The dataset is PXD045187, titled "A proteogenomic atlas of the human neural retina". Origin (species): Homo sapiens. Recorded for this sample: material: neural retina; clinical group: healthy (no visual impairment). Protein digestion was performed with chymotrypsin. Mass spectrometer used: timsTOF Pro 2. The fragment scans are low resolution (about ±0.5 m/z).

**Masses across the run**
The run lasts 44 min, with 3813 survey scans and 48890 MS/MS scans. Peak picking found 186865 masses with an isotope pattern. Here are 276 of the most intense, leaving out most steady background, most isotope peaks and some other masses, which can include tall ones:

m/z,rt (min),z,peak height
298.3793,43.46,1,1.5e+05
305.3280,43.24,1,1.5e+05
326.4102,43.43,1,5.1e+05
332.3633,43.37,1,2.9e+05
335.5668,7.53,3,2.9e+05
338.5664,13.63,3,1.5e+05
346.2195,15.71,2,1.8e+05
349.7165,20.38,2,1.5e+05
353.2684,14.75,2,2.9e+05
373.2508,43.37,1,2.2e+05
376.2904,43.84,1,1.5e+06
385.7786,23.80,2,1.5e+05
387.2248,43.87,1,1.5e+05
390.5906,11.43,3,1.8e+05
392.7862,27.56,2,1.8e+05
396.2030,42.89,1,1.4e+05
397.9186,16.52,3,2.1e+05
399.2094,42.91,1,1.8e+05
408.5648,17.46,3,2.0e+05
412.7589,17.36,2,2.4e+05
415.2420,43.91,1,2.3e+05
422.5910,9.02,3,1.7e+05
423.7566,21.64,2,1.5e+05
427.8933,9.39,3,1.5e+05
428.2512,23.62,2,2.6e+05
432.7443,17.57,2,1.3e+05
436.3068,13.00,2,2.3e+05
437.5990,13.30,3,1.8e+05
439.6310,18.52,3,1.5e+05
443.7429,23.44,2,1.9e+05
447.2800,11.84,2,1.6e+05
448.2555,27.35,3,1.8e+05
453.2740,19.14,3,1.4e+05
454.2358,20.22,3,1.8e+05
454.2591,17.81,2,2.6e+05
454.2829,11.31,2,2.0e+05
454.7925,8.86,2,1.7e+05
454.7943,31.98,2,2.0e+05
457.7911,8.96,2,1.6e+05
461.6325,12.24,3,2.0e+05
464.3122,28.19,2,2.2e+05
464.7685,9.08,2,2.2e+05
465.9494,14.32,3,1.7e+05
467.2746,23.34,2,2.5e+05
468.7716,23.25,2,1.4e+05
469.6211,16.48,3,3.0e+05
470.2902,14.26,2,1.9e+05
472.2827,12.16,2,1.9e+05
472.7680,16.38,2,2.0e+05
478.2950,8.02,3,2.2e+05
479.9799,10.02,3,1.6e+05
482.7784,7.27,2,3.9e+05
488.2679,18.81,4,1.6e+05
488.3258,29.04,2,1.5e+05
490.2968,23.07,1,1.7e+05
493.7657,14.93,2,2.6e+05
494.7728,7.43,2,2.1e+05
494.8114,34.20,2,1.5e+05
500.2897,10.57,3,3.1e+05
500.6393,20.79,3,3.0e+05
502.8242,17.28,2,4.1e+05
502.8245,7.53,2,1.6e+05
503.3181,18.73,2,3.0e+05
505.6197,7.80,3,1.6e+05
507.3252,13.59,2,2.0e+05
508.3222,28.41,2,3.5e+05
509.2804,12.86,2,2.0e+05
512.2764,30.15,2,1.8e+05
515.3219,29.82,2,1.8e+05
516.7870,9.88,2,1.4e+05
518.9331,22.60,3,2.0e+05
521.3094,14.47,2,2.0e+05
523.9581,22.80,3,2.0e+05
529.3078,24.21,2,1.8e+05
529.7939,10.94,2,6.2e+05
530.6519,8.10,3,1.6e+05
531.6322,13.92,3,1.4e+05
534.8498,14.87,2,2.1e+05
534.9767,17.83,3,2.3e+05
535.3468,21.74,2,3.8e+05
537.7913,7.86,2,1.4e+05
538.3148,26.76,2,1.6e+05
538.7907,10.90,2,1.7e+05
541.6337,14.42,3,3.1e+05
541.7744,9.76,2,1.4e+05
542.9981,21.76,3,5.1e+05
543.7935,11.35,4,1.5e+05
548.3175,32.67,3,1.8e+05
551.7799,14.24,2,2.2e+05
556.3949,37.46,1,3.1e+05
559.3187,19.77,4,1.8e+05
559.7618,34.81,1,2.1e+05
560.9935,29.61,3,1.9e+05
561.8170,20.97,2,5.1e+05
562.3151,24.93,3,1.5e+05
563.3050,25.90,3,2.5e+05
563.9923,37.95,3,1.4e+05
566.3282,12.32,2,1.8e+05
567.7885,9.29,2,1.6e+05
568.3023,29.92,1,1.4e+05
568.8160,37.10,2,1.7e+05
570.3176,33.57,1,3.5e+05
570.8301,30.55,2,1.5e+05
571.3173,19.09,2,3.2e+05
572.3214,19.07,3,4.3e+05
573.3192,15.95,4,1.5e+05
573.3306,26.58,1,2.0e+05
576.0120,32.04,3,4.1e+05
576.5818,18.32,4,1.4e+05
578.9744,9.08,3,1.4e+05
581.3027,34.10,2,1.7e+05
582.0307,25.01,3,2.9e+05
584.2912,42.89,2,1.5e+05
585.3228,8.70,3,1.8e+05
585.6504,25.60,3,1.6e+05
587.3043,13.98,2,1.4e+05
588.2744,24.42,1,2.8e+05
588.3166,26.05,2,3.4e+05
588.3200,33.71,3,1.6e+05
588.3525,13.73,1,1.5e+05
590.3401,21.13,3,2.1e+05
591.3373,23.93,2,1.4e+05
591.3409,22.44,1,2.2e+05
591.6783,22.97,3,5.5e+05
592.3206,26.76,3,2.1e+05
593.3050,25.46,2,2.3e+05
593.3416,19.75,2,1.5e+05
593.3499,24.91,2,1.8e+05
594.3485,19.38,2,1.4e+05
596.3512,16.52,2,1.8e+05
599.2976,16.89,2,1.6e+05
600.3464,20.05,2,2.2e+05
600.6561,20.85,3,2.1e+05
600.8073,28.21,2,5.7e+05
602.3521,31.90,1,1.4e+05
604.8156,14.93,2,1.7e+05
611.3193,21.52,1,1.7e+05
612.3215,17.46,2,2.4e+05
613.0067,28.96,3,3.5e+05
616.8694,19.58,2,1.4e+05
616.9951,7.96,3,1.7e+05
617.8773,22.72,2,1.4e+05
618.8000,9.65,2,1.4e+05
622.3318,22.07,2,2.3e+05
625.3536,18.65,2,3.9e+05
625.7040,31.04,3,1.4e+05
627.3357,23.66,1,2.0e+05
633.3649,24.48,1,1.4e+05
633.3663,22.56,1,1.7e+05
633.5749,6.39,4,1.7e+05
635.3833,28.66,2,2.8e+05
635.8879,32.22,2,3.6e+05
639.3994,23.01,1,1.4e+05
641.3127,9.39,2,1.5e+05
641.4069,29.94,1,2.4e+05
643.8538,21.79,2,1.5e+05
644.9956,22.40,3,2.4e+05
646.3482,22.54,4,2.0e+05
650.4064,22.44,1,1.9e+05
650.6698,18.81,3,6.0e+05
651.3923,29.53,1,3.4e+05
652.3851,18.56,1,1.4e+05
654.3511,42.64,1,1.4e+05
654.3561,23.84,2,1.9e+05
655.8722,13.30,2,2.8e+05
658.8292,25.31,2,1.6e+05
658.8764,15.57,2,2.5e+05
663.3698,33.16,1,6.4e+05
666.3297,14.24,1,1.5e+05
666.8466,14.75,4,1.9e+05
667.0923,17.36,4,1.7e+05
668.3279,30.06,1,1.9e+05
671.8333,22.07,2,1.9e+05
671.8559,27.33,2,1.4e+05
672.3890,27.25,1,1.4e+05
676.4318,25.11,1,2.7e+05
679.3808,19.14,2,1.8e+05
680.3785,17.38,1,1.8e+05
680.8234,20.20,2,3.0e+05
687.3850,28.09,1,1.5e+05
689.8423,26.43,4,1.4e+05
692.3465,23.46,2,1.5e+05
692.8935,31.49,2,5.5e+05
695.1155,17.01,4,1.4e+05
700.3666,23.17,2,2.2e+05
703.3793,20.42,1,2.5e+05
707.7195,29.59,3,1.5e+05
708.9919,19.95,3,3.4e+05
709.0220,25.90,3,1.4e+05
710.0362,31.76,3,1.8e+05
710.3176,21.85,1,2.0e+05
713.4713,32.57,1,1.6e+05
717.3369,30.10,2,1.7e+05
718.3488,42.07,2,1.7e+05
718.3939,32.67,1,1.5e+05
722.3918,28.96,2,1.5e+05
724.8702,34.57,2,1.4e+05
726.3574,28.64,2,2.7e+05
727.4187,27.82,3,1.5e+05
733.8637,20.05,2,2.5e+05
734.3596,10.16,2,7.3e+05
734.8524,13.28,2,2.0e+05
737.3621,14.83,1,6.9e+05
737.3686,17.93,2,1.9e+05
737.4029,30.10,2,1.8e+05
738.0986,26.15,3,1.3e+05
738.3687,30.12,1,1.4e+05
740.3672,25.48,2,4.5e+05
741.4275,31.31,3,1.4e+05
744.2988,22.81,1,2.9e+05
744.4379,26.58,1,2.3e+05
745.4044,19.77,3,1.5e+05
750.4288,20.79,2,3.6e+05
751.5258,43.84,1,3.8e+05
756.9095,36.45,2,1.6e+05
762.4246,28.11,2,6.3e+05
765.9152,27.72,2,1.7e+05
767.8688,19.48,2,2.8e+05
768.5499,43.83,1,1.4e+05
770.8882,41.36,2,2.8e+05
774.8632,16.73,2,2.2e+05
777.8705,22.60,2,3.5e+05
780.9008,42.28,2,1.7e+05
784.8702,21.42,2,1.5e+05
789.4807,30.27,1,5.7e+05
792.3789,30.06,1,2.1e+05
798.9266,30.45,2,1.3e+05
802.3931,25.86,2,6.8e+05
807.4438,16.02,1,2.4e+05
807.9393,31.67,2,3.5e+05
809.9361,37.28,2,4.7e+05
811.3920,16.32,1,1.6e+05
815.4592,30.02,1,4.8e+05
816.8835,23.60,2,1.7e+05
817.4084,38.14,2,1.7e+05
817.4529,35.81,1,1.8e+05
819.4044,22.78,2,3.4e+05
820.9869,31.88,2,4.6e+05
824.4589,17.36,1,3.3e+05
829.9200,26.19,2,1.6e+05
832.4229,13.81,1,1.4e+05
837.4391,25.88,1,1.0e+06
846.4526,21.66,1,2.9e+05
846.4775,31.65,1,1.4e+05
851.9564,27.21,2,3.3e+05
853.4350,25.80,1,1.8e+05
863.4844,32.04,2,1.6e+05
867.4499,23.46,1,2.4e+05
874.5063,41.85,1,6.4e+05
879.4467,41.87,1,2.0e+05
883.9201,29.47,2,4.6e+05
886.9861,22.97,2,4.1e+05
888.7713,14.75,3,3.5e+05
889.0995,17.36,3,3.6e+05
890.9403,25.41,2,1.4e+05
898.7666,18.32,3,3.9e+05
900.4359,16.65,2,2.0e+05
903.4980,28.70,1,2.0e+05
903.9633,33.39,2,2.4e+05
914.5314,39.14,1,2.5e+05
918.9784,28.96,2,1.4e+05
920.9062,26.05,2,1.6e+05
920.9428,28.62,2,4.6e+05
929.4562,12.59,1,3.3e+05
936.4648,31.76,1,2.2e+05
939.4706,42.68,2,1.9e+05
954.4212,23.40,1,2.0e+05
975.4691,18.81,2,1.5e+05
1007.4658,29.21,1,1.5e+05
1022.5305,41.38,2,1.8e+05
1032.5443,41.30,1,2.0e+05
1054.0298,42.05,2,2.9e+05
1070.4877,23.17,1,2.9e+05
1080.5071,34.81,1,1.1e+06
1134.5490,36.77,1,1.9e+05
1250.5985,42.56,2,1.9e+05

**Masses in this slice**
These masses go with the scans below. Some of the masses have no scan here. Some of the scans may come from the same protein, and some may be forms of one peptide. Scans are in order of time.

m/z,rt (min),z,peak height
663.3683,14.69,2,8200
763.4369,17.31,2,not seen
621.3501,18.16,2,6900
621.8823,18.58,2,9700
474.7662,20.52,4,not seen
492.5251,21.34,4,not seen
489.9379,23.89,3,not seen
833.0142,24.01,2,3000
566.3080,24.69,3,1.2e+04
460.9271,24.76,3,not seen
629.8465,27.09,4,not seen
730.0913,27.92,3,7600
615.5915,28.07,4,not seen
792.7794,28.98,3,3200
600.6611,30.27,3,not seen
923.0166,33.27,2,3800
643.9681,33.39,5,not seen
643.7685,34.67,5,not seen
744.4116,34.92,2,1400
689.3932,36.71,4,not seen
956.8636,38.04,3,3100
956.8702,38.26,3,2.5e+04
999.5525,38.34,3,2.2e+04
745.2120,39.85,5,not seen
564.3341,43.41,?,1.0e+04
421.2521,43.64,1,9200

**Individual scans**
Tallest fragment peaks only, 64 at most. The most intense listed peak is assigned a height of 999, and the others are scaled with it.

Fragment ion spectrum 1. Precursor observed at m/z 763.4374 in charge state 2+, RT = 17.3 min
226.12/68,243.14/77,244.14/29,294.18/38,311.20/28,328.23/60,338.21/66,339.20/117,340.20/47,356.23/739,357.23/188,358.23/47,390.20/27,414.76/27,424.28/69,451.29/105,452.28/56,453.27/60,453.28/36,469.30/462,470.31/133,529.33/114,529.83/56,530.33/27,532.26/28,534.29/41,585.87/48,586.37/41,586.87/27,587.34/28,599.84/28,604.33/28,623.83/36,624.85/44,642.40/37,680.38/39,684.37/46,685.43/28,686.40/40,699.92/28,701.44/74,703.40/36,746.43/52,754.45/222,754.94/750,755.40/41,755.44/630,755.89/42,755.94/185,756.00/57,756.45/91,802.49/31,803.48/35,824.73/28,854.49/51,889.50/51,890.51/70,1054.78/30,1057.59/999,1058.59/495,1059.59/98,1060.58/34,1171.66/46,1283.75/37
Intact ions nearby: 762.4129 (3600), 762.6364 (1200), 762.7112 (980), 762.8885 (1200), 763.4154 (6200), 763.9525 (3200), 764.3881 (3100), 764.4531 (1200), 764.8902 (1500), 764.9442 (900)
Top candidate: QNIIPASTGAAKAVGK, strong, 90%
Protein: Glyceraldehyde-3-phosphate dehydrogenase (GAPDH, P04406)
Explained peaks:
- y8, 701.44
- y9, 802.49
- y10, 889.50
- y12, 1057.59
- y12(2+), 529.33
- y13(2+), 585.87
- y14, 1283.75
- y14(2+), 642.40
- b2, 243.14
- b3, 356.23
- b4, 469.30
- y8-NH3, 684.37
- b2-NH3, 226.12
- b3-H2O, 338.21
- b3-NH3, 339.20
- b4-H2O, 451.29
- a3, 328.23
- a9, 854.49
- precursor-H2O(2+), 754.45
- b4 13C, 470.31
- y12 13C, 1058.59

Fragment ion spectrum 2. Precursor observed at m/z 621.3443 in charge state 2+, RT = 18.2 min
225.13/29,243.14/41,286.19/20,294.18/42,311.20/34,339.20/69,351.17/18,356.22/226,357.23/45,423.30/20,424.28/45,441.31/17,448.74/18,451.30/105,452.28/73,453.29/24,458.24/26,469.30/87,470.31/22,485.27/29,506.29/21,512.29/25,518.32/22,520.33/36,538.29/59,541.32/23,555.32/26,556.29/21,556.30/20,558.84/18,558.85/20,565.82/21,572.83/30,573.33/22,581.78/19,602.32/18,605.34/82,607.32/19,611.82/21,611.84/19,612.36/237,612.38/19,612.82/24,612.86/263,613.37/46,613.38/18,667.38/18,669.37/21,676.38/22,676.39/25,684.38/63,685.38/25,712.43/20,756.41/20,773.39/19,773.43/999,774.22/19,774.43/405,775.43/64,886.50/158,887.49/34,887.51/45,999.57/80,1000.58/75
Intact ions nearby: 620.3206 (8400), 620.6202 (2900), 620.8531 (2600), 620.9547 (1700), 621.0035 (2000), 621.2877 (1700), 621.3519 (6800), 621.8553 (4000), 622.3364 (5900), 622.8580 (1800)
Compared with scan 1, this peptide measures about 284.19 Da lighter. The peaks in common include that scan's b2, b3 and b4. Moved by the same mass: that scan's y9 to 518.32 (y6 here), y10 to 605.34 (y7 here), y12 to 773.43 (y9 here), y14 to 999.57 (y11 here).
Top candidate: QNIIPASTGAAKA, very strong, 99%
Protein: Glyceraldehyde-3-phosphate dehydrogenase (GAPDH, P04406) (or a close relative)
Explained peaks:
- y6, 518.32
- y7, 605.34
- y8, 676.39
- y9, 773.43
- y10, 886.50
- y11, 999.57
- b2, 243.14
- b3, 356.22
- b4, 469.30
- y9-NH3, 756.41
- b2-H2O, 225.13
- b3-NH3, 339.20
- b4-H2O, 451.30
- a5, 538.29
- precursor-H2O(2+), 612.36
- b3 13C, 357.23
- b4 13C, 470.31
- y10 13C, 887.49

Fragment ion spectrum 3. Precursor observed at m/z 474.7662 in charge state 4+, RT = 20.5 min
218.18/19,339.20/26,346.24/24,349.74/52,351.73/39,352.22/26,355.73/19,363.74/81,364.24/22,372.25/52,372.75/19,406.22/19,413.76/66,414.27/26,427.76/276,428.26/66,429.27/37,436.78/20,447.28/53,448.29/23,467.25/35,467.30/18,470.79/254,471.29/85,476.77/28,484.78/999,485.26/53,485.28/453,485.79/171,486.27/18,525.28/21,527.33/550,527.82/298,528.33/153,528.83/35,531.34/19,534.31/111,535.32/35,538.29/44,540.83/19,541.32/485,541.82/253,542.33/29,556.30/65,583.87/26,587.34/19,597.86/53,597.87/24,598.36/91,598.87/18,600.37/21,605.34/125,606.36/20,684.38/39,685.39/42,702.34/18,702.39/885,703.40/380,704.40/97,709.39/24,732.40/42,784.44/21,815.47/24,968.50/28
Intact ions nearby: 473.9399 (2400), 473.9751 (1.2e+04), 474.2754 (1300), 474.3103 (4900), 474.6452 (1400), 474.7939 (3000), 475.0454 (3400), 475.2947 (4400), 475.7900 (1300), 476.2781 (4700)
Top candidate: RDGRGALQNIIPASTGAAK, very strong, 99%
Protein: Glyceraldehyde-3-phosphate dehydrogenase (GAPDH, P04406)
Explained peaks:
- y2, 218.18
- y4, 346.24
- y5, 447.28
- y6, 534.31
- y7, 605.34
- y8, 702.39
- y8(2+), 351.73
- y9, 815.47
- y16(2+), 784.44
- b4, 485.28
- b7(2+), 363.74
- b8(2+), 427.76
- b9, 968.50
- b9(2+), 484.78
- b10(2+), 541.32
- b11(2+), 597.86
- y8-H2O, 684.38
- y8-NH3, 685.39
- b4-H2O, 467.25
- b5-NH3, 525.28
- b7-NH3, 709.39
- y6 13C, 535.32
- y7 13C, 606.36
- y8 13C, 703.40

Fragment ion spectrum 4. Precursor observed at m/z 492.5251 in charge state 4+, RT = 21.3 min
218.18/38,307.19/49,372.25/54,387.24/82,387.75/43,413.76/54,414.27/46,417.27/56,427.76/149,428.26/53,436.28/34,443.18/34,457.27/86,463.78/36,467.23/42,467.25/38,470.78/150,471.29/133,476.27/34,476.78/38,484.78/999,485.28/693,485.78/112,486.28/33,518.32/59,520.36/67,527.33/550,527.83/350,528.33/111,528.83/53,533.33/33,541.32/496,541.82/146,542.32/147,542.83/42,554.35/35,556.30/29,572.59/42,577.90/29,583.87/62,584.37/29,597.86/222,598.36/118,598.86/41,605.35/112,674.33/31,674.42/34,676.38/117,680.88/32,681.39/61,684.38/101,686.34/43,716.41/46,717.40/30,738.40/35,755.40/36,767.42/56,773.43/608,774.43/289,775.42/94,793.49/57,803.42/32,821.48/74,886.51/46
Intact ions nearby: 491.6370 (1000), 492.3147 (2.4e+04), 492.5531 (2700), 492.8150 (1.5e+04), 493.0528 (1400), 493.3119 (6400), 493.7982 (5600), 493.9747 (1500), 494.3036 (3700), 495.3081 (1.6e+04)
Compared with scan 3, the neutral mass is about 71.04 Da heavier. The peaks in common include that scan's b4, b8(2+), b9(2+), b10(2+) and b11(2+). Shifted by that mass: scan 3's y4 to 417.27 (y5 here), y5 to 518.32 (y6 here), y6 to 605.35 (y7 here), y7 to 676.38 (y8 here), y8 to 773.43 (y9 here).
Top candidate: RDGRGALQNIIPASTGAAKA, very strong, 99%
Protein: Glyceraldehyde-3-phosphate dehydrogenase (GAPDH, P04406)
Explained peaks:
- y2, 218.18
- y5, 417.27
- y6, 518.32
- y7, 605.35
- y8, 676.38
- y9, 773.43
- y9(2+), 387.24
- y10, 886.51
- b4, 485.28
- b8(2+), 427.76
- b9(2+), 484.78
- b10(2+), 541.32
- b11(2+), 597.86
- y9-H2O, 755.40
- b4-H2O, 467.23
- a4, 457.27
- y9 13C, 774.43

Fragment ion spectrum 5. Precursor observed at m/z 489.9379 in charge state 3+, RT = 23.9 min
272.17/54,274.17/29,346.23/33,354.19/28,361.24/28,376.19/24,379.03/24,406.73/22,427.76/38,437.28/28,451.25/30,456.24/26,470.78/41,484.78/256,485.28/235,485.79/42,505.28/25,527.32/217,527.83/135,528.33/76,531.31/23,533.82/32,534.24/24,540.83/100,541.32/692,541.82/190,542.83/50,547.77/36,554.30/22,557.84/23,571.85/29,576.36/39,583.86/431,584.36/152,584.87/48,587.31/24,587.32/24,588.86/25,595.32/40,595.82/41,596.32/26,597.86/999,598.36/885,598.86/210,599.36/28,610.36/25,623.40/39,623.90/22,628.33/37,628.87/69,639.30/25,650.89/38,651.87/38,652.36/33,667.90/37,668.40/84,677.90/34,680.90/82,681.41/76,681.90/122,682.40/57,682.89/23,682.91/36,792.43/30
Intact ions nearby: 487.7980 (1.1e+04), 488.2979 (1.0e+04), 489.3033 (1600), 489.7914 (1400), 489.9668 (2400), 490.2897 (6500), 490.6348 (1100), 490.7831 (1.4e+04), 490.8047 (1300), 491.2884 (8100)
Compared with scan 3, the neutral mass is about 428.24 Da lighter. Shared peaks include that scan's b9(2+), b10(2+) and b11(2+).
Top candidate: RDGRGALQNIIPAS, very strong, 99%
Protein: Glyceraldehyde-3-phosphate dehydrogenase (GAPDH, P04406)
Explained peaks:
- b9(2+), 484.78
- b10(2+), 541.32
- b11(2+), 597.86
- b13(2+), 681.90

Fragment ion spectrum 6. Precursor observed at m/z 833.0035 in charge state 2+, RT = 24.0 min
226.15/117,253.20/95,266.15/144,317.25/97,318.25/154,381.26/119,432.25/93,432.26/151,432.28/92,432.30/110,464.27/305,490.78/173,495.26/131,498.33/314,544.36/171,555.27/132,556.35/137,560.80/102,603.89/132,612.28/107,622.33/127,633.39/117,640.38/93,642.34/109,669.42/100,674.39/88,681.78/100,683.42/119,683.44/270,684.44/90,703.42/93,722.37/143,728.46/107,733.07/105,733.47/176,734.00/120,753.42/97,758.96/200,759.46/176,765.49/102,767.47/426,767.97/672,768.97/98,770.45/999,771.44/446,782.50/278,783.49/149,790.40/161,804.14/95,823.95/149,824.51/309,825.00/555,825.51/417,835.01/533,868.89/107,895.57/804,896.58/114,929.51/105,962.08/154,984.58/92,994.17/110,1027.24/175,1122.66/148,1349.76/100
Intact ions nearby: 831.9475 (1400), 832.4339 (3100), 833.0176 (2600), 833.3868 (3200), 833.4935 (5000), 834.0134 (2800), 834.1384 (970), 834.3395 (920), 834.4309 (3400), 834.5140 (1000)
Top candidate: GAAKAVGKVIPELNGKL, very strong, 99%
Protein: Glyceraldehyde-3-phosphate dehydrogenase (GAPDH, P04406)
Explained peaks:
- y3, 317.25
- y5, 544.36
- y7, 770.45
- y13(2+), 669.42
- y14(2+), 733.47
- b6, 498.33
- b7, 555.27
- b8, 683.44
- b9, 782.50
- b10, 895.57
- b15(2+), 703.42
- b16(2+), 767.47
- y7-NH3, 753.42
- b5-H2O, 381.26
- b9-NH3, 765.49
- precursor-H2O(2+), 823.95
- b8 13C, 684.44
- y7 13C, 771.44
- b9 13C, 783.49
- b10 13C, 896.58

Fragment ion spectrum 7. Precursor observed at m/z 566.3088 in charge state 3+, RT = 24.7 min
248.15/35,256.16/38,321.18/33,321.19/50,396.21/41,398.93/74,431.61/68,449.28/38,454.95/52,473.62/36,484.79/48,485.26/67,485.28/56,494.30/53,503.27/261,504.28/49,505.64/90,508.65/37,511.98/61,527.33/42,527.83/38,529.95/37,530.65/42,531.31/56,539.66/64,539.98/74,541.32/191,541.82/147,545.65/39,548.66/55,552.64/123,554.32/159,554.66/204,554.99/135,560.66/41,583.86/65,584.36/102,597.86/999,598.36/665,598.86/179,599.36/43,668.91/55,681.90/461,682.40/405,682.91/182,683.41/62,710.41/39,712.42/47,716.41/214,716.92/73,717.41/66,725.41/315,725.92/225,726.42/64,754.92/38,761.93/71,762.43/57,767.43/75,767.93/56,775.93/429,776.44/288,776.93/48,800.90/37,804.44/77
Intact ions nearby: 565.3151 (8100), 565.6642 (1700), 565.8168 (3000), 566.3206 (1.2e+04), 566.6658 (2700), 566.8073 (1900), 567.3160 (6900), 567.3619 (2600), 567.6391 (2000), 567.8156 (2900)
Compared with scan 5, the neutral mass is about 229.11 Da heavier. Recurring here: scan 5's b10(2+), b11(2+) and b13(2+).
Top candidate: RDGRGALQNIIPASTGA, very strong, 99%
Protein: Glyceraldehyde-3-phosphate dehydrogenase (GAPDH, P04406)
Explained peaks:
- b5, 541.82
- b7, 725.92
- b10(2+), 541.32
- b11(2+), 597.86
- b13(2+), 681.90
- b14(2+), 725.41
- b15(2+), 775.93

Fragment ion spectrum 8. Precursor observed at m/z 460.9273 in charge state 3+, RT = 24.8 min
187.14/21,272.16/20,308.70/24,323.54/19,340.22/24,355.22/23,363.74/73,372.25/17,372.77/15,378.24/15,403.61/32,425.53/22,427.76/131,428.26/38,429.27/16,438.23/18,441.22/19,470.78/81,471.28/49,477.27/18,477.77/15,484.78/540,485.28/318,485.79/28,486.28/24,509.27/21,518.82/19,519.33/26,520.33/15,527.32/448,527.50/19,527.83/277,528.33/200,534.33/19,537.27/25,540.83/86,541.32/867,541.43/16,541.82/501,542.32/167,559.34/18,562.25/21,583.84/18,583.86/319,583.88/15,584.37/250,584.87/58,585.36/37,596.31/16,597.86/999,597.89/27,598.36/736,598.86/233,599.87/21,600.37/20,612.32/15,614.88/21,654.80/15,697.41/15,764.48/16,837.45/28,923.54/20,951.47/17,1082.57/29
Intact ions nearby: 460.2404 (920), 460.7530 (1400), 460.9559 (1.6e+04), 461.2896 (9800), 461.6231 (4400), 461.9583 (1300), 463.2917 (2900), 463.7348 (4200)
Compared with scan 5, this peptide measures about 87.03 Da lighter. Shared peaks include that scan's b9(2+), b10(2+) and b11(2+).
Top candidate: RDGRGALQNIIPA, very strong, 99%
Protein: Glyceraldehyde-3-phosphate dehydrogenase (GAPDH, P04406)
Explained peaks:
- y2, 187.14
- y5, 527.32
- b2, 272.16
- b4, 485.28
- b7(2+), 363.74
- b8(2+), 427.76
- b9(2+), 484.78
- b10(2+), 541.32
- b11(2+), 597.86
- y5-H2O, 509.27
- b8-NH3, 837.45

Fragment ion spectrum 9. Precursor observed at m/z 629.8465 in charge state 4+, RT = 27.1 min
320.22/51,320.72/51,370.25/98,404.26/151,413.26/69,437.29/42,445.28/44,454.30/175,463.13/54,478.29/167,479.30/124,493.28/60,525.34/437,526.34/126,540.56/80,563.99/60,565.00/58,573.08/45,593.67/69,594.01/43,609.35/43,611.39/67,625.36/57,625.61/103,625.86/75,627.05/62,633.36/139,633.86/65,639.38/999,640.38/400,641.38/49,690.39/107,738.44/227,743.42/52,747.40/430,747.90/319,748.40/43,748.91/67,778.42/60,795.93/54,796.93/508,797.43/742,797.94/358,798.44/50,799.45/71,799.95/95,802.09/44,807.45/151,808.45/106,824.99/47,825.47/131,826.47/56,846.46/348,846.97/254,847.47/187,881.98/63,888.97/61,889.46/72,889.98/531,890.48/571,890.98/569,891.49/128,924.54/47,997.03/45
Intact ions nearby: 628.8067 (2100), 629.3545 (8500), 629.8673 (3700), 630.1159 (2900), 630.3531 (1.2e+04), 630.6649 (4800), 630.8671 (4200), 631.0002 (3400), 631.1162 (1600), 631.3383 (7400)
Top candidate: RVPTANVSVVDLTC[+57.0215]RLEKPAKY, strong, 90%
Protein: Glyceraldehyde-3-phosphate dehydrogenase (GAPDH, P04406)
Explained peaks:
- y4, 478.29
- y10(2+), 633.36
- y12(2+), 747.40
- y13(2+), 796.93
- y14(2+), 846.46
- y15(2+), 889.98
- b4, 454.30
- b5, 525.34
- b6, 639.38
- b6(2+), 320.22
- b7, 738.44
- b8, 825.47
- b8(2+), 413.26
- b9, 924.54
- b4-NH3, 437.29
- b8-H2O, 807.45
- a6, 611.39
- precursor-H2O(4+), 625.61
- b5 13C, 526.34
- b6 13C, 640.38
- b8 13C, 826.47

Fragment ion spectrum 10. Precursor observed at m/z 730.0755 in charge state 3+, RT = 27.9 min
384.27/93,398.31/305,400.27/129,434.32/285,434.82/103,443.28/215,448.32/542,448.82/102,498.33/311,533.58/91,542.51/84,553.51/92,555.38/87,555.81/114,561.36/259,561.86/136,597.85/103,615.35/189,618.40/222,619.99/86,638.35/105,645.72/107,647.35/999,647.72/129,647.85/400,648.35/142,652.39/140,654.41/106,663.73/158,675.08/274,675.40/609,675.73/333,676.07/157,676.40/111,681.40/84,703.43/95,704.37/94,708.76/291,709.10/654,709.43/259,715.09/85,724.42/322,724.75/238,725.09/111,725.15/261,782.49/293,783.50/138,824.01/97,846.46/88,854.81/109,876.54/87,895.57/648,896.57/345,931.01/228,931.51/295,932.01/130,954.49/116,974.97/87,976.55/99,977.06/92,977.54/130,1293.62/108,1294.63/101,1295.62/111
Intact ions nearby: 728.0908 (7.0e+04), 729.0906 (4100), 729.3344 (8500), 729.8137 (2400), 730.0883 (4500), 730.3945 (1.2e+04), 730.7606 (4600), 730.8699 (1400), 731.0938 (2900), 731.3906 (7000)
Against scan 6, this peptide measures about 523.21 Da heavier. The peaks in common include scan 6's b6, b7, b9 and b15(2+). Moved by the same mass, divided by the ion's charge: scan 6's y7 to 1293.62 (y12 here), y13(2+) to 931.51 (y18(2+) here).
Top candidate: GAAKAVGKVIPELNGKLTGM[+15.9949]AF, very strong, 99%
Protein: Glyceraldehyde-3-phosphate dehydrogenase (GAPDH, P04406)
Explained peaks:
- y3, 384.27
- y9, 954.49
- y12, 1293.62
- y12(2+), 647.35
- y16(2+), 846.46
- y18(2+), 931.51
- b6, 498.33
- b7, 555.38
- b9, 782.49
- b10(2+), 448.32
- b12(2+), 561.36
- b14(2+), 675.08
- b15(2+), 703.43
- b17(2+), 824.01
- b20(2+), 976.55
- b10 or y17(2+), 895.57
- precursor-H2O(3+), 724.42
- y12 13C, 1294.63

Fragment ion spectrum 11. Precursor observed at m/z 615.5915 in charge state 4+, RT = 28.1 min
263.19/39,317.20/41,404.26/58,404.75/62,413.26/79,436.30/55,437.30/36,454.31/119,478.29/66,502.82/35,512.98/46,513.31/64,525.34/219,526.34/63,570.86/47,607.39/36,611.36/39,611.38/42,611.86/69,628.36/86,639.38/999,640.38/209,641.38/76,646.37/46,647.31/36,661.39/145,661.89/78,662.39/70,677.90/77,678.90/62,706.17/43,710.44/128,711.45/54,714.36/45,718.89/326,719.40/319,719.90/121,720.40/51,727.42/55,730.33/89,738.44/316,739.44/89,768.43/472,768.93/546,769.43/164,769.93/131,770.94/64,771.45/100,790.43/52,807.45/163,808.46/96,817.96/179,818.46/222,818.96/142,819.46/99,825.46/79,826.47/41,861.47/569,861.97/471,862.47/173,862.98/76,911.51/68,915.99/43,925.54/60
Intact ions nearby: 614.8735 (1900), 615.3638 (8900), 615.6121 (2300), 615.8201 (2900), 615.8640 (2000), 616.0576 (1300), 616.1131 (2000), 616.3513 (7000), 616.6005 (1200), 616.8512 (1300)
Relative to scan 9, this peptide measures about 57.02 Da lighter. Shared peaks include scan 9's b4, b5, b6, b7, b8 and y4. Moved by the same mass, divided by the ion's charge: scan 9's y12(2+) to 718.89, y13(2+) to 768.43, y14(2+) to 817.96, y15(2+) to 861.47.
Top candidate: RVPTANVSVVDLTCRLEKPAKY, very strong, 99%
Protein: Glyceraldehyde-3-phosphate dehydrogenase (GAPDH, P04406)
Explained peaks:
- y4, 478.29
- y11(2+), 661.39
- y12(2+), 718.89
- y13(2+), 768.43
- y14(2+), 817.96
- y15(2+), 861.47
- b4, 454.31
- b5, 525.34
- b6, 639.38
- b7, 738.44
- b8, 825.46
- b4-H2O, 436.30
- b8-H2O, 807.45
- b5 13C, 526.34
- b6 13C, 640.38
- b7 13C, 739.44
- b8 13C, 826.47

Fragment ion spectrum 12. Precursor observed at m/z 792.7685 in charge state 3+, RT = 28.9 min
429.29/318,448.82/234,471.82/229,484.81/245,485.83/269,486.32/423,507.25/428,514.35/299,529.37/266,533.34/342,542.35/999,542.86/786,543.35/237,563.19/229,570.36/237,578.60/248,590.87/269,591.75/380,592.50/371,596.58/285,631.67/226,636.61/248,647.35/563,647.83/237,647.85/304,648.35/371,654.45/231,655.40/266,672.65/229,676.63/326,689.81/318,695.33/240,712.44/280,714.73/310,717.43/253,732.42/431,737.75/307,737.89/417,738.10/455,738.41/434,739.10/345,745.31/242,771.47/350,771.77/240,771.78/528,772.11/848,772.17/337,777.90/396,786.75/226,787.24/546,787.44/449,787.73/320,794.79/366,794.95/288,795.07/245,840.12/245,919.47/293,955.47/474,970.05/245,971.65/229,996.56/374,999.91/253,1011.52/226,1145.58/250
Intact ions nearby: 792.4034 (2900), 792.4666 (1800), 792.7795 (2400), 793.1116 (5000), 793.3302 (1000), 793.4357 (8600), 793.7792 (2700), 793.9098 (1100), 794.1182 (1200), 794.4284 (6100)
Top candidate: STGAAKAVGKVIPELNGKLTGM[+15.9949]AF, weak, 60%
Protein: Glyceraldehyde-3-phosphate dehydrogenase (GAPDH, P04406), if the peptide is right
Explained peaks:
- y12(2+), 647.35
- y23(2+), 1145.58
- b11(2+), 485.83
- b13(2+), 590.87
- b7-NH3, 570.36
- y5 or b12(2+), 542.35
- y6 or b14(2+), 655.40

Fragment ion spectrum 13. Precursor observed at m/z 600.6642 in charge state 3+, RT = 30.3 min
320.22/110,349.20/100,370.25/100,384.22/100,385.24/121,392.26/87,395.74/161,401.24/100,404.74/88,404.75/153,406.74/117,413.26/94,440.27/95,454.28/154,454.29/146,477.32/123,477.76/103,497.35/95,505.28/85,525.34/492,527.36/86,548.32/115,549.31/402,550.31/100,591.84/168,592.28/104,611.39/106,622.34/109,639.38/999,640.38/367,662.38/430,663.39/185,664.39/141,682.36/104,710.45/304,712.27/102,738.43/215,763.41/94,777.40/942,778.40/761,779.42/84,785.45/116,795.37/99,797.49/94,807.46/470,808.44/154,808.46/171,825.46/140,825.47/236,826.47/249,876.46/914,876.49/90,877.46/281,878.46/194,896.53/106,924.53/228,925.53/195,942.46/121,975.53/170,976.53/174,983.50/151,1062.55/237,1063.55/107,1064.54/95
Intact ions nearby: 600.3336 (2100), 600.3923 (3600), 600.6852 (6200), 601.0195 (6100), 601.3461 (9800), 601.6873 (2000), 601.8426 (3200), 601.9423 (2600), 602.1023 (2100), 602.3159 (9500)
Compared with scan 11, the neutral mass is about 659.37 Da lighter. Recurring here: scan 11's b4, b5, b6, b7 and b8.
Top candidate: RVPTANVSVVDLTC[+57.0215]RL, very strong, 99%
Protein: Glyceraldehyde-3-phosphate dehydrogenase (GAPDH, P04406)
Explained peaks:
- y4, 549.31
- y5, 662.38
- y6, 777.40
- y7, 876.46
- y8, 975.53
- y9, 1062.55
- b4, 454.28
- b5, 525.34
- b6, 639.38
- b6(2+), 320.22
- b7, 738.43
- b8, 825.47
- b8(2+), 413.26
- b9, 924.53
- b6-NH3, 622.34
- b8-H2O, 807.46
- a5, 497.35
- a6, 611.39
- a7, 710.45
- y4 13C, 550.31
- b6 13C, 640.38
- y5 13C, 663.39
- b8-H2O 13C, 808.44
- y9 13C, 1063.55

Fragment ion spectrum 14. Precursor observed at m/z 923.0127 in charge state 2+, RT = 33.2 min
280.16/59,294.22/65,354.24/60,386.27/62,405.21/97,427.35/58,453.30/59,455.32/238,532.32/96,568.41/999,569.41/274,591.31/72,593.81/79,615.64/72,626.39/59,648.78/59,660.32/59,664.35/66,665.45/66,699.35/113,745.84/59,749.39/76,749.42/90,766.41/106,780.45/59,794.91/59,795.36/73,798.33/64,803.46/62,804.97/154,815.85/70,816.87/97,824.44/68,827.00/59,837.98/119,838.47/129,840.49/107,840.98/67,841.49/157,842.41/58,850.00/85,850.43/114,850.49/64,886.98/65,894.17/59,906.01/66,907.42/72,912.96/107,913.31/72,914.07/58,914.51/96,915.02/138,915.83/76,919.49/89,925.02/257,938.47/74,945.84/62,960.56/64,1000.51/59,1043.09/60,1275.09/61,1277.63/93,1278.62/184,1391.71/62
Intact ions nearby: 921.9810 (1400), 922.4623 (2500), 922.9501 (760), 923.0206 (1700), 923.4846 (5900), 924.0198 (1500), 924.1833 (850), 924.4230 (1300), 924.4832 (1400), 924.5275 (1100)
Top candidate: AVGKVIPELNGKLTGMAF, very strong, 99%
Protein: Glyceraldehyde-3-phosphate dehydrogenase (GAPDH, P04406)
Explained peaks:
- y8, 824.44
- y9, 938.47
- y12, 1277.63
- y16(2+), 837.98
- b5, 455.32
- b6, 568.41
- b7, 665.45
- b9, 907.42
- b16(2+), 804.97
- b17(2+), 840.49
- y7-H2O, 749.42
- a5, 427.35
- a8, 766.41
- b6 13C, 569.41

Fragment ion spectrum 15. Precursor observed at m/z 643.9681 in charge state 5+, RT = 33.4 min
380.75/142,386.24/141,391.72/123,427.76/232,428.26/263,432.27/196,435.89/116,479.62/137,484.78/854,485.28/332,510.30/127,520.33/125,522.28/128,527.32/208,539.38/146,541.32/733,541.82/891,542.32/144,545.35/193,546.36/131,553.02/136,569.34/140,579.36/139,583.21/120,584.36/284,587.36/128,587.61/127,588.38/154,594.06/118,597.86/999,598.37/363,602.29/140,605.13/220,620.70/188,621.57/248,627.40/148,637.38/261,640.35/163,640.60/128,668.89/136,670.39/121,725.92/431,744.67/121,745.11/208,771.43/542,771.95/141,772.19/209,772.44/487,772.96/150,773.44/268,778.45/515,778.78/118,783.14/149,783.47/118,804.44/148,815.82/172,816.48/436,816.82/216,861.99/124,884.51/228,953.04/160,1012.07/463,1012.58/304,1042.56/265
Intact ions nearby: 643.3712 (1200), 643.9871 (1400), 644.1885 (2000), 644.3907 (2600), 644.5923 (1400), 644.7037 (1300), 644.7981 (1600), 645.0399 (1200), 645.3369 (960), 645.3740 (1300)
Relative to scan 4, this peptide measures about 1248.73 Da heavier. Shared peaks include scan 4's b8(2+), b9(2+), b10(2+) and b11(2+). Shifted by that mass, divided by the ion's charge: scan 4's y9(2+) to 1012.07 (y21(2+) here).
Top candidate: RDGRGALQNIIPASTGAAKAVGKVIPELN[+0.9840]GKL, moderate, 80%
Protein: Glyceraldehyde-3-phosphate dehydrogenase (GAPDH, P04406), if the peptide is right
Explained peaks:
- y7, 771.43
- y21(2+), 1012.07
- b8(2+), 427.76
- b9(2+), 484.78
- b10(2+), 541.32
- b11(2+), 597.86
- b16(2+), 804.44
- y8 or y18(2+), 884.51
- precursor-H2O(5+), 640.35

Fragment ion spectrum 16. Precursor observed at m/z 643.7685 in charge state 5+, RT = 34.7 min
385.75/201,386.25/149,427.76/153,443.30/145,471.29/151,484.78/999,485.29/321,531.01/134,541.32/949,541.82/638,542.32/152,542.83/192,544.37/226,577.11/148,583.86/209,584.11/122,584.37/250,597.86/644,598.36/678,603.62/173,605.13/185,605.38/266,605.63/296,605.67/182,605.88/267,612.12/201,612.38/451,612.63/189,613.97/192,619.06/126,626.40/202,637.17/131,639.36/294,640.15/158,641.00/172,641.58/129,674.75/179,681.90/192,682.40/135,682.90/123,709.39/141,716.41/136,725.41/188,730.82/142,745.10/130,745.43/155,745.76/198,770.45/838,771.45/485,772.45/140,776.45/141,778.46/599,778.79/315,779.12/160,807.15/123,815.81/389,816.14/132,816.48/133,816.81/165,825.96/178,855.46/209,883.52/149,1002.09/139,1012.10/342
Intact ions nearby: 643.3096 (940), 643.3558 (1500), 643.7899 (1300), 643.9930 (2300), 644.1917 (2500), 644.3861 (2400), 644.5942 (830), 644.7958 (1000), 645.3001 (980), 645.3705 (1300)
Relative to scan 4, this peptide measures about 1247.73 Da heavier. Recurring here: that scan's b4, b8(2+), b9(2+), b10(2+) and b11(2+).
Top candidate: RDGRGALQNIIPASTGAAKAVGKVIPELNGKL, very strong, 99%
Protein: Glyceraldehyde-3-phosphate dehydrogenase (GAPDH, P04406)
Explained peaks:
- y5, 544.37
- y7, 770.45
- y8, 883.52
- b4, 485.29
- b8(2+), 427.76
- b9(2+), 484.78
- b10(2+), 541.32
- b11(2+), 597.86
- b13(2+), 681.90
- b14(2+), 725.41
- b24(3+), 778.46
- b25(3+), 815.81
- b7-NH3, 709.39
- y7 13C, 771.45

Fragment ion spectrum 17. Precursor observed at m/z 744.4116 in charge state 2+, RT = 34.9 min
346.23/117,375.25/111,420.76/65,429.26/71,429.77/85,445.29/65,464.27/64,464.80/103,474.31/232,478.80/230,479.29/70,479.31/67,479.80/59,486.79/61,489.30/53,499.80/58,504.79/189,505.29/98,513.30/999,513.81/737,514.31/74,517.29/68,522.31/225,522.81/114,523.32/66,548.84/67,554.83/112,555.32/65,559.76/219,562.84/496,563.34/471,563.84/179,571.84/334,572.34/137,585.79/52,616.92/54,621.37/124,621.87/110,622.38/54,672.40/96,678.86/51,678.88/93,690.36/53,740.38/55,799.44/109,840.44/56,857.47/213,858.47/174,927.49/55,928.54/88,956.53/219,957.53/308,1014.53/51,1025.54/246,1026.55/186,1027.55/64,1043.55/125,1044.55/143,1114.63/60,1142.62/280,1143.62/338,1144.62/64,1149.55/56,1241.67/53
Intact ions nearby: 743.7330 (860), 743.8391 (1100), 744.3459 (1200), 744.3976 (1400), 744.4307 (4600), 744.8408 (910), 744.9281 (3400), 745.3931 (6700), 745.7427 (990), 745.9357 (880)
Top candidate: AFRVPTANVSVVDL, very strong, 99%
Protein: Glyceraldehyde-3-phosphate dehydrogenase (GAPDH, P04406)
Explained peaks:
- y3, 346.23
- y4, 445.29
- y10, 1014.53
- b3, 375.25
- b4, 474.31
- b6, 672.40
- b8, 857.47
- b9, 956.53
- b9(2+), 478.80
- b10, 1043.55
- b10(2+), 522.31
- b11, 1142.62
- b11(2+), 571.84
- b12, 1241.67
- b12(2+), 621.37
- b13(2+), 678.88
- y8-NH3, 799.44
- b8-NH3, 840.44
- b10-H2O, 1025.54
- a9, 928.54
- a11, 1114.63

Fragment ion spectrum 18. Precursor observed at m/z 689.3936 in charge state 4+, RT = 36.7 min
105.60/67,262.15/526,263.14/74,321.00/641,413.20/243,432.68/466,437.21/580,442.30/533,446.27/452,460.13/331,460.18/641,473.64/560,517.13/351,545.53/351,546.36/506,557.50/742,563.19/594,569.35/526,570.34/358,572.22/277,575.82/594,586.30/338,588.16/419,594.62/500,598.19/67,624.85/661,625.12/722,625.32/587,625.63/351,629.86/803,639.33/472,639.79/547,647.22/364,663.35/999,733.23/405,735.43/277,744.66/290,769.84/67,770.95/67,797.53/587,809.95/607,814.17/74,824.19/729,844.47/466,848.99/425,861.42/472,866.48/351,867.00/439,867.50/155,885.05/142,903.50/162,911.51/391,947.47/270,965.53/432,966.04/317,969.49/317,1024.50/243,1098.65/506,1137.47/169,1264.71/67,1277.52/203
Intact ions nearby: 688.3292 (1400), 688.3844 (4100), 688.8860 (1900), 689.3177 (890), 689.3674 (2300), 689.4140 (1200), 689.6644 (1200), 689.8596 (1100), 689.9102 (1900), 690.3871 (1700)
Top candidate: IIPASTGAAKAVGKVIPELNGKLTGMAF, weak, 60%
Protein: Glyceraldehyde-3-phosphate dehydrogenase (GAPDH, P04406), if the peptide is right
Explained peaks:
- y6, 639.33
- y8, 824.19
- y8(2+), 413.20
- y12, 1277.52
- y15(2+), 809.95
- y26(2+), 1264.71
- b13(2+), 569.35
- b20(2+), 966.04
- y23(2+) or b13, 1137.47

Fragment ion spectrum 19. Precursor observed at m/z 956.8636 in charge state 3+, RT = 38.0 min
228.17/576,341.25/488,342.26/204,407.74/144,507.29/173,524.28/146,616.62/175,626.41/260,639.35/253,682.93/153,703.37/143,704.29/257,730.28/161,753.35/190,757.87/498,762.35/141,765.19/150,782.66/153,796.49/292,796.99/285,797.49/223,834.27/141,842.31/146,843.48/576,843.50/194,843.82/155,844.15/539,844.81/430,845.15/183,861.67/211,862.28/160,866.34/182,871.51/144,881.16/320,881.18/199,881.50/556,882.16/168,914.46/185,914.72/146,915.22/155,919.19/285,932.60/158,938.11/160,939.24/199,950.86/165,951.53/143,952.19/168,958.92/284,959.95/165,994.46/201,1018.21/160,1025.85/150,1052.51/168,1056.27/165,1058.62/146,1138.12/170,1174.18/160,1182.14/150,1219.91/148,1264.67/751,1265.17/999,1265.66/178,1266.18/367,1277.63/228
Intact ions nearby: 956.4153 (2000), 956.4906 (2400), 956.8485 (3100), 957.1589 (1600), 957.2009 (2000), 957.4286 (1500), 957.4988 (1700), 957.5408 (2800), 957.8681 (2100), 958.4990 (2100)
Top candidate: NIIPASTGAAKAVGKVIPELNGKLTGMAF, moderate, 70%
Protein: Glyceraldehyde-3-phosphate dehydrogenase (GAPDH, P04406), if the peptide is right
Explained peaks:
- y6, 639.35
- y12, 1277.63
- y26(2+), 1265.17
- y26(3+), 843.48
- y27(3+), 881.50
- y28(3+), 919.19
- b2, 228.17
- b3, 341.25
- b14(2+), 626.41
- b17(2+), 796.49
- b18(2+), 844.81

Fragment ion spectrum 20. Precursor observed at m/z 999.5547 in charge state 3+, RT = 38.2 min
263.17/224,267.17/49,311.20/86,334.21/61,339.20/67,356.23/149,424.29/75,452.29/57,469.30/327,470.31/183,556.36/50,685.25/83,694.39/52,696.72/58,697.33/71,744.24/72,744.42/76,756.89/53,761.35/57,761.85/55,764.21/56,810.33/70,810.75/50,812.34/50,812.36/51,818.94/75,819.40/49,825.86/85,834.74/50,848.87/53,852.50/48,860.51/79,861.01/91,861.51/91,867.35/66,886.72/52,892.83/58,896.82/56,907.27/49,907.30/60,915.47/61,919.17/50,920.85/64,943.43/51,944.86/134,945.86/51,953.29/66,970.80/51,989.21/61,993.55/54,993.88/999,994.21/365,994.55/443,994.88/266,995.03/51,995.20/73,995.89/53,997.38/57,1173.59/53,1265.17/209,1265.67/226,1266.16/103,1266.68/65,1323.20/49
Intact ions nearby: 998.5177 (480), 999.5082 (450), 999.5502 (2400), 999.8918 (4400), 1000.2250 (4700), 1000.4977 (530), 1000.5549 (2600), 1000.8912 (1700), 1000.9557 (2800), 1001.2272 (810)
Against scan 1, this peptide measures about 1470.78 Da heavier. Recurring here: that scan's b3 and b4. Shifted by that mass, divided by the ion's charge: scan 1's y12(2+) to 1265.17 (y26(2+) here).
Top candidate: QNIIPASTGAAKAVGKVIPELNGKLTGMAF, weak, 60%
Protein: Glyceraldehyde-3-phosphate dehydrogenase (GAPDH, P04406), if the peptide is right
Explained peaks:
- y26(2+), 1265.17
- b3, 356.23
- b4, 469.30
- b18(2+), 860.51
- b29(3+), 944.86
- b3-NH3, 339.20
- b4-NH3, 452.29
- precursor-H2O(3+), 993.88

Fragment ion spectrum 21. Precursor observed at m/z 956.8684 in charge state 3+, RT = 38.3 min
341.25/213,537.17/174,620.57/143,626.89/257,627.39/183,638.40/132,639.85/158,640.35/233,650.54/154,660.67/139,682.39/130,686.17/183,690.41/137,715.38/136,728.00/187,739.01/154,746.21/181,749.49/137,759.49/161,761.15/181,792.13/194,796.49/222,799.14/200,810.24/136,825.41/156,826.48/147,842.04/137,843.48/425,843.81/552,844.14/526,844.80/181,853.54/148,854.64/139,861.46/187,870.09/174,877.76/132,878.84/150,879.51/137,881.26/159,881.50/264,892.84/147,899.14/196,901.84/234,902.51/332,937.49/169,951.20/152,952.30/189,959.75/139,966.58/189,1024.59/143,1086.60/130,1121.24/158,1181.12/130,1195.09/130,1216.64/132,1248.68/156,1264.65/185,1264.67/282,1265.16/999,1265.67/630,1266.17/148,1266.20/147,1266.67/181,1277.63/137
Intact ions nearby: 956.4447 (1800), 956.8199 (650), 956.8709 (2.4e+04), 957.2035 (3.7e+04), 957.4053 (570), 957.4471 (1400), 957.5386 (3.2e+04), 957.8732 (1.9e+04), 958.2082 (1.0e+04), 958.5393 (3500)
Top candidate: NIIPASTGAAKAVGKVIPELNGKLTGMAF, strong, 90%
Protein: Glyceraldehyde-3-phosphate dehydrogenase (GAPDH, P04406)
Explained peaks:
- y12, 1277.63
- y22(2+), 1086.60
- y24(2+), 1181.12
- y25(2+), 1216.64
- y26(2+), 1265.16
- y26(3+), 843.81
- b3, 341.25
- b9, 825.41
- b11, 1024.59
- b15(2+), 690.41
- b17(2+), 796.49
- precursor-H2O(3+), 951.20

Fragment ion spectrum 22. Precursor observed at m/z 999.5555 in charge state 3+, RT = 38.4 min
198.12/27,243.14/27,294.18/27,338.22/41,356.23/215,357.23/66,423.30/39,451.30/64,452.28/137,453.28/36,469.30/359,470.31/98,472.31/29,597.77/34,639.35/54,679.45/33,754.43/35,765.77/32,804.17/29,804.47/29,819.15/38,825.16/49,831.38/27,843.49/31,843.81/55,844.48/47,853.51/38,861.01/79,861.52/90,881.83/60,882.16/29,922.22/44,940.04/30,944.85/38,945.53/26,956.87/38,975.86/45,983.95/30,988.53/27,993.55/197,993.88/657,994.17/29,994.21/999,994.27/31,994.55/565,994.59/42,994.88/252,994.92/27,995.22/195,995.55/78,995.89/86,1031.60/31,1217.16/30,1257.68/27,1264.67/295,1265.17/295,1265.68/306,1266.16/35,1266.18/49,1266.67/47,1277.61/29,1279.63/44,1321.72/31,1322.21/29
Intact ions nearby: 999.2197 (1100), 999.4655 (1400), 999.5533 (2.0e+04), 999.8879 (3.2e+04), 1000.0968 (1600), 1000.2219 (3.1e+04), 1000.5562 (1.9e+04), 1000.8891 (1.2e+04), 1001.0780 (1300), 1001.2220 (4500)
Compared with scan 21, this peptide measures about 128.06 Da heavier. The peaks in common include that scan's y12 and y26(2+). Shifted by that mass, divided by the ion's charge: that scan's b3 to 469.30 (b4 here), b15(2+) to 754.43 (b16(2+) here).
Top candidate: QNIIPASTGAAKAVGKVIPELNGKLTGMAF, strong, 90%
Protein: Glyceraldehyde-3-phosphate dehydrogenase (GAPDH, P04406)
Explained peaks:
- y6, 639.35
- y12, 1277.61
- y26(2+), 1264.67
- b2, 243.14
- b3, 356.23
- b4, 469.30
- b16(2+), 754.43
- b17(2+), 804.17
- b3-H2O, 338.22
- b4-H2O, 451.30
- b4-NH3, 452.28
- precursor-H2O(3+), 993.88
- b3 13C, 357.23
- b4-NH3 13C, 453.28
- b4 13C, 470.31

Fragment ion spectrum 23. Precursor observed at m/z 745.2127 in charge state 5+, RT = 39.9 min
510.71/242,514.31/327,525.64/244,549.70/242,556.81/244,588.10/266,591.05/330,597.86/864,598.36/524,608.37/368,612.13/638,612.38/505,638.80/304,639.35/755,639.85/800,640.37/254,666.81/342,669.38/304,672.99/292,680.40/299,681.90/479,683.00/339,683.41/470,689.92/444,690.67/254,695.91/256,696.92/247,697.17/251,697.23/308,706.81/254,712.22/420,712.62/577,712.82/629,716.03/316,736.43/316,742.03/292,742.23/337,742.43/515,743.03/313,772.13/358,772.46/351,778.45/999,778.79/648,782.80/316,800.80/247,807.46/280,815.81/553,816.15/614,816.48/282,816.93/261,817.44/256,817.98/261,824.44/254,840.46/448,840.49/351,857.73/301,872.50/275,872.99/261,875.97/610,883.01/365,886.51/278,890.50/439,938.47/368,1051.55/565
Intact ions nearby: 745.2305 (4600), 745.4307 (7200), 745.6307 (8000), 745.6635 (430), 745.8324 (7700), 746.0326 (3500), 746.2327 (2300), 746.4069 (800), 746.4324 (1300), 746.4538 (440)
Top candidate: RDGRGALQNIIPASTGAAKAVGKVIPELNGKLTGMAF, strong, 90%
Protein: Glyceraldehyde-3-phosphate dehydrogenase (GAPDH, P04406)
Explained peaks:
- y6, 639.35
- y8, 824.44
- y9, 938.47
- y10, 1051.55
- y13(2+), 695.91
- y8-NH3, 807.46

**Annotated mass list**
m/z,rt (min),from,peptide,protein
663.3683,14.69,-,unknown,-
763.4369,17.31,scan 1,QNIIPASTGAAKAVGK,GAPDH
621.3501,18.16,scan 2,QNIIPASTGAAKA,GAPDH (or a close relative)
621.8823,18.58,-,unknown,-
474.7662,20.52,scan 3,RDGRGALQNIIPASTGAAK,GAPDH
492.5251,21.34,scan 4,RDGRGALQNIIPASTGAAKA,GAPDH
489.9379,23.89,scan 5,RDGRGALQNIIPAS,GAPDH
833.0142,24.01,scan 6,GAAKAVGKVIPELNGKL,GAPDH
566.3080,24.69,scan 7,RDGRGALQNIIPASTGA,GAPDH
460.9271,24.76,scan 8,RDGRGALQNIIPA,GAPDH
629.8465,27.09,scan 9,RVPTANVSVVDLTC[+57.0215]RLEKPAKY,GAPDH
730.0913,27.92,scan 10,GAAKAVGKVIPELNGKLTGM[+15.9949]AF,GAPDH
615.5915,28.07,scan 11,RVPTANVSVVDLTCRLEKPAKY,GAPDH
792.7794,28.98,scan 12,STGAAKAVGKVIPELNGKLTGM[+15.9949]AF (uncertain),"GAPDH, if the peptide is right"
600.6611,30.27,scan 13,RVPTANVSVVDLTC[+57.0215]RL,GAPDH
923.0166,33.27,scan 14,AVGKVIPELNGKLTGMAF,GAPDH
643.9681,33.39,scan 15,RDGRGALQNIIPASTGAAKAVGKVIPELN[+0.9840]GKL (uncertain),"GAPDH, if the peptide is right"
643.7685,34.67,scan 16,RDGRGALQNIIPASTGAAKAVGKVIPELNGKL,GAPDH
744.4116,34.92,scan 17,AFRVPTANVSVVDL,GAPDH
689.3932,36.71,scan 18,IIPASTGAAKAVGKVIPELNGKLTGMAF (uncertain),"GAPDH, if the peptide is right"
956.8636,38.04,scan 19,NIIPASTGAAKAVGKVIPELNGKLTGMAF (uncertain),"GAPDH, if the peptide is right"
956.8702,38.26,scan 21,NIIPASTGAAKAVGKVIPELNGKLTGMAF,GAPDH
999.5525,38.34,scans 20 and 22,QNIIPASTGAAKAVGKVIPELNGKLTGMAF,GAPDH
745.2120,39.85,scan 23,RDGRGALQNIIPASTGAAKAVGKVIPELNGKLTGMAF,GAPDH
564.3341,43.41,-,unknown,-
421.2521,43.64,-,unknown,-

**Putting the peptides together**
- Scans 1, 2, 3, 4, 5, 6, 7, 8, 9, 10, 11, 13, 14, 16, 17, 21, 22 and 23: 17 peptides of Glyceraldehyde-3-phosphate dehydrogenase (GAPDH, P04406). These scans cover residues 197-255 of its 335 residues. 1 of the peptides could also come from a close relative. Scans 12, 15, 18, 19 and 20 may belong here too.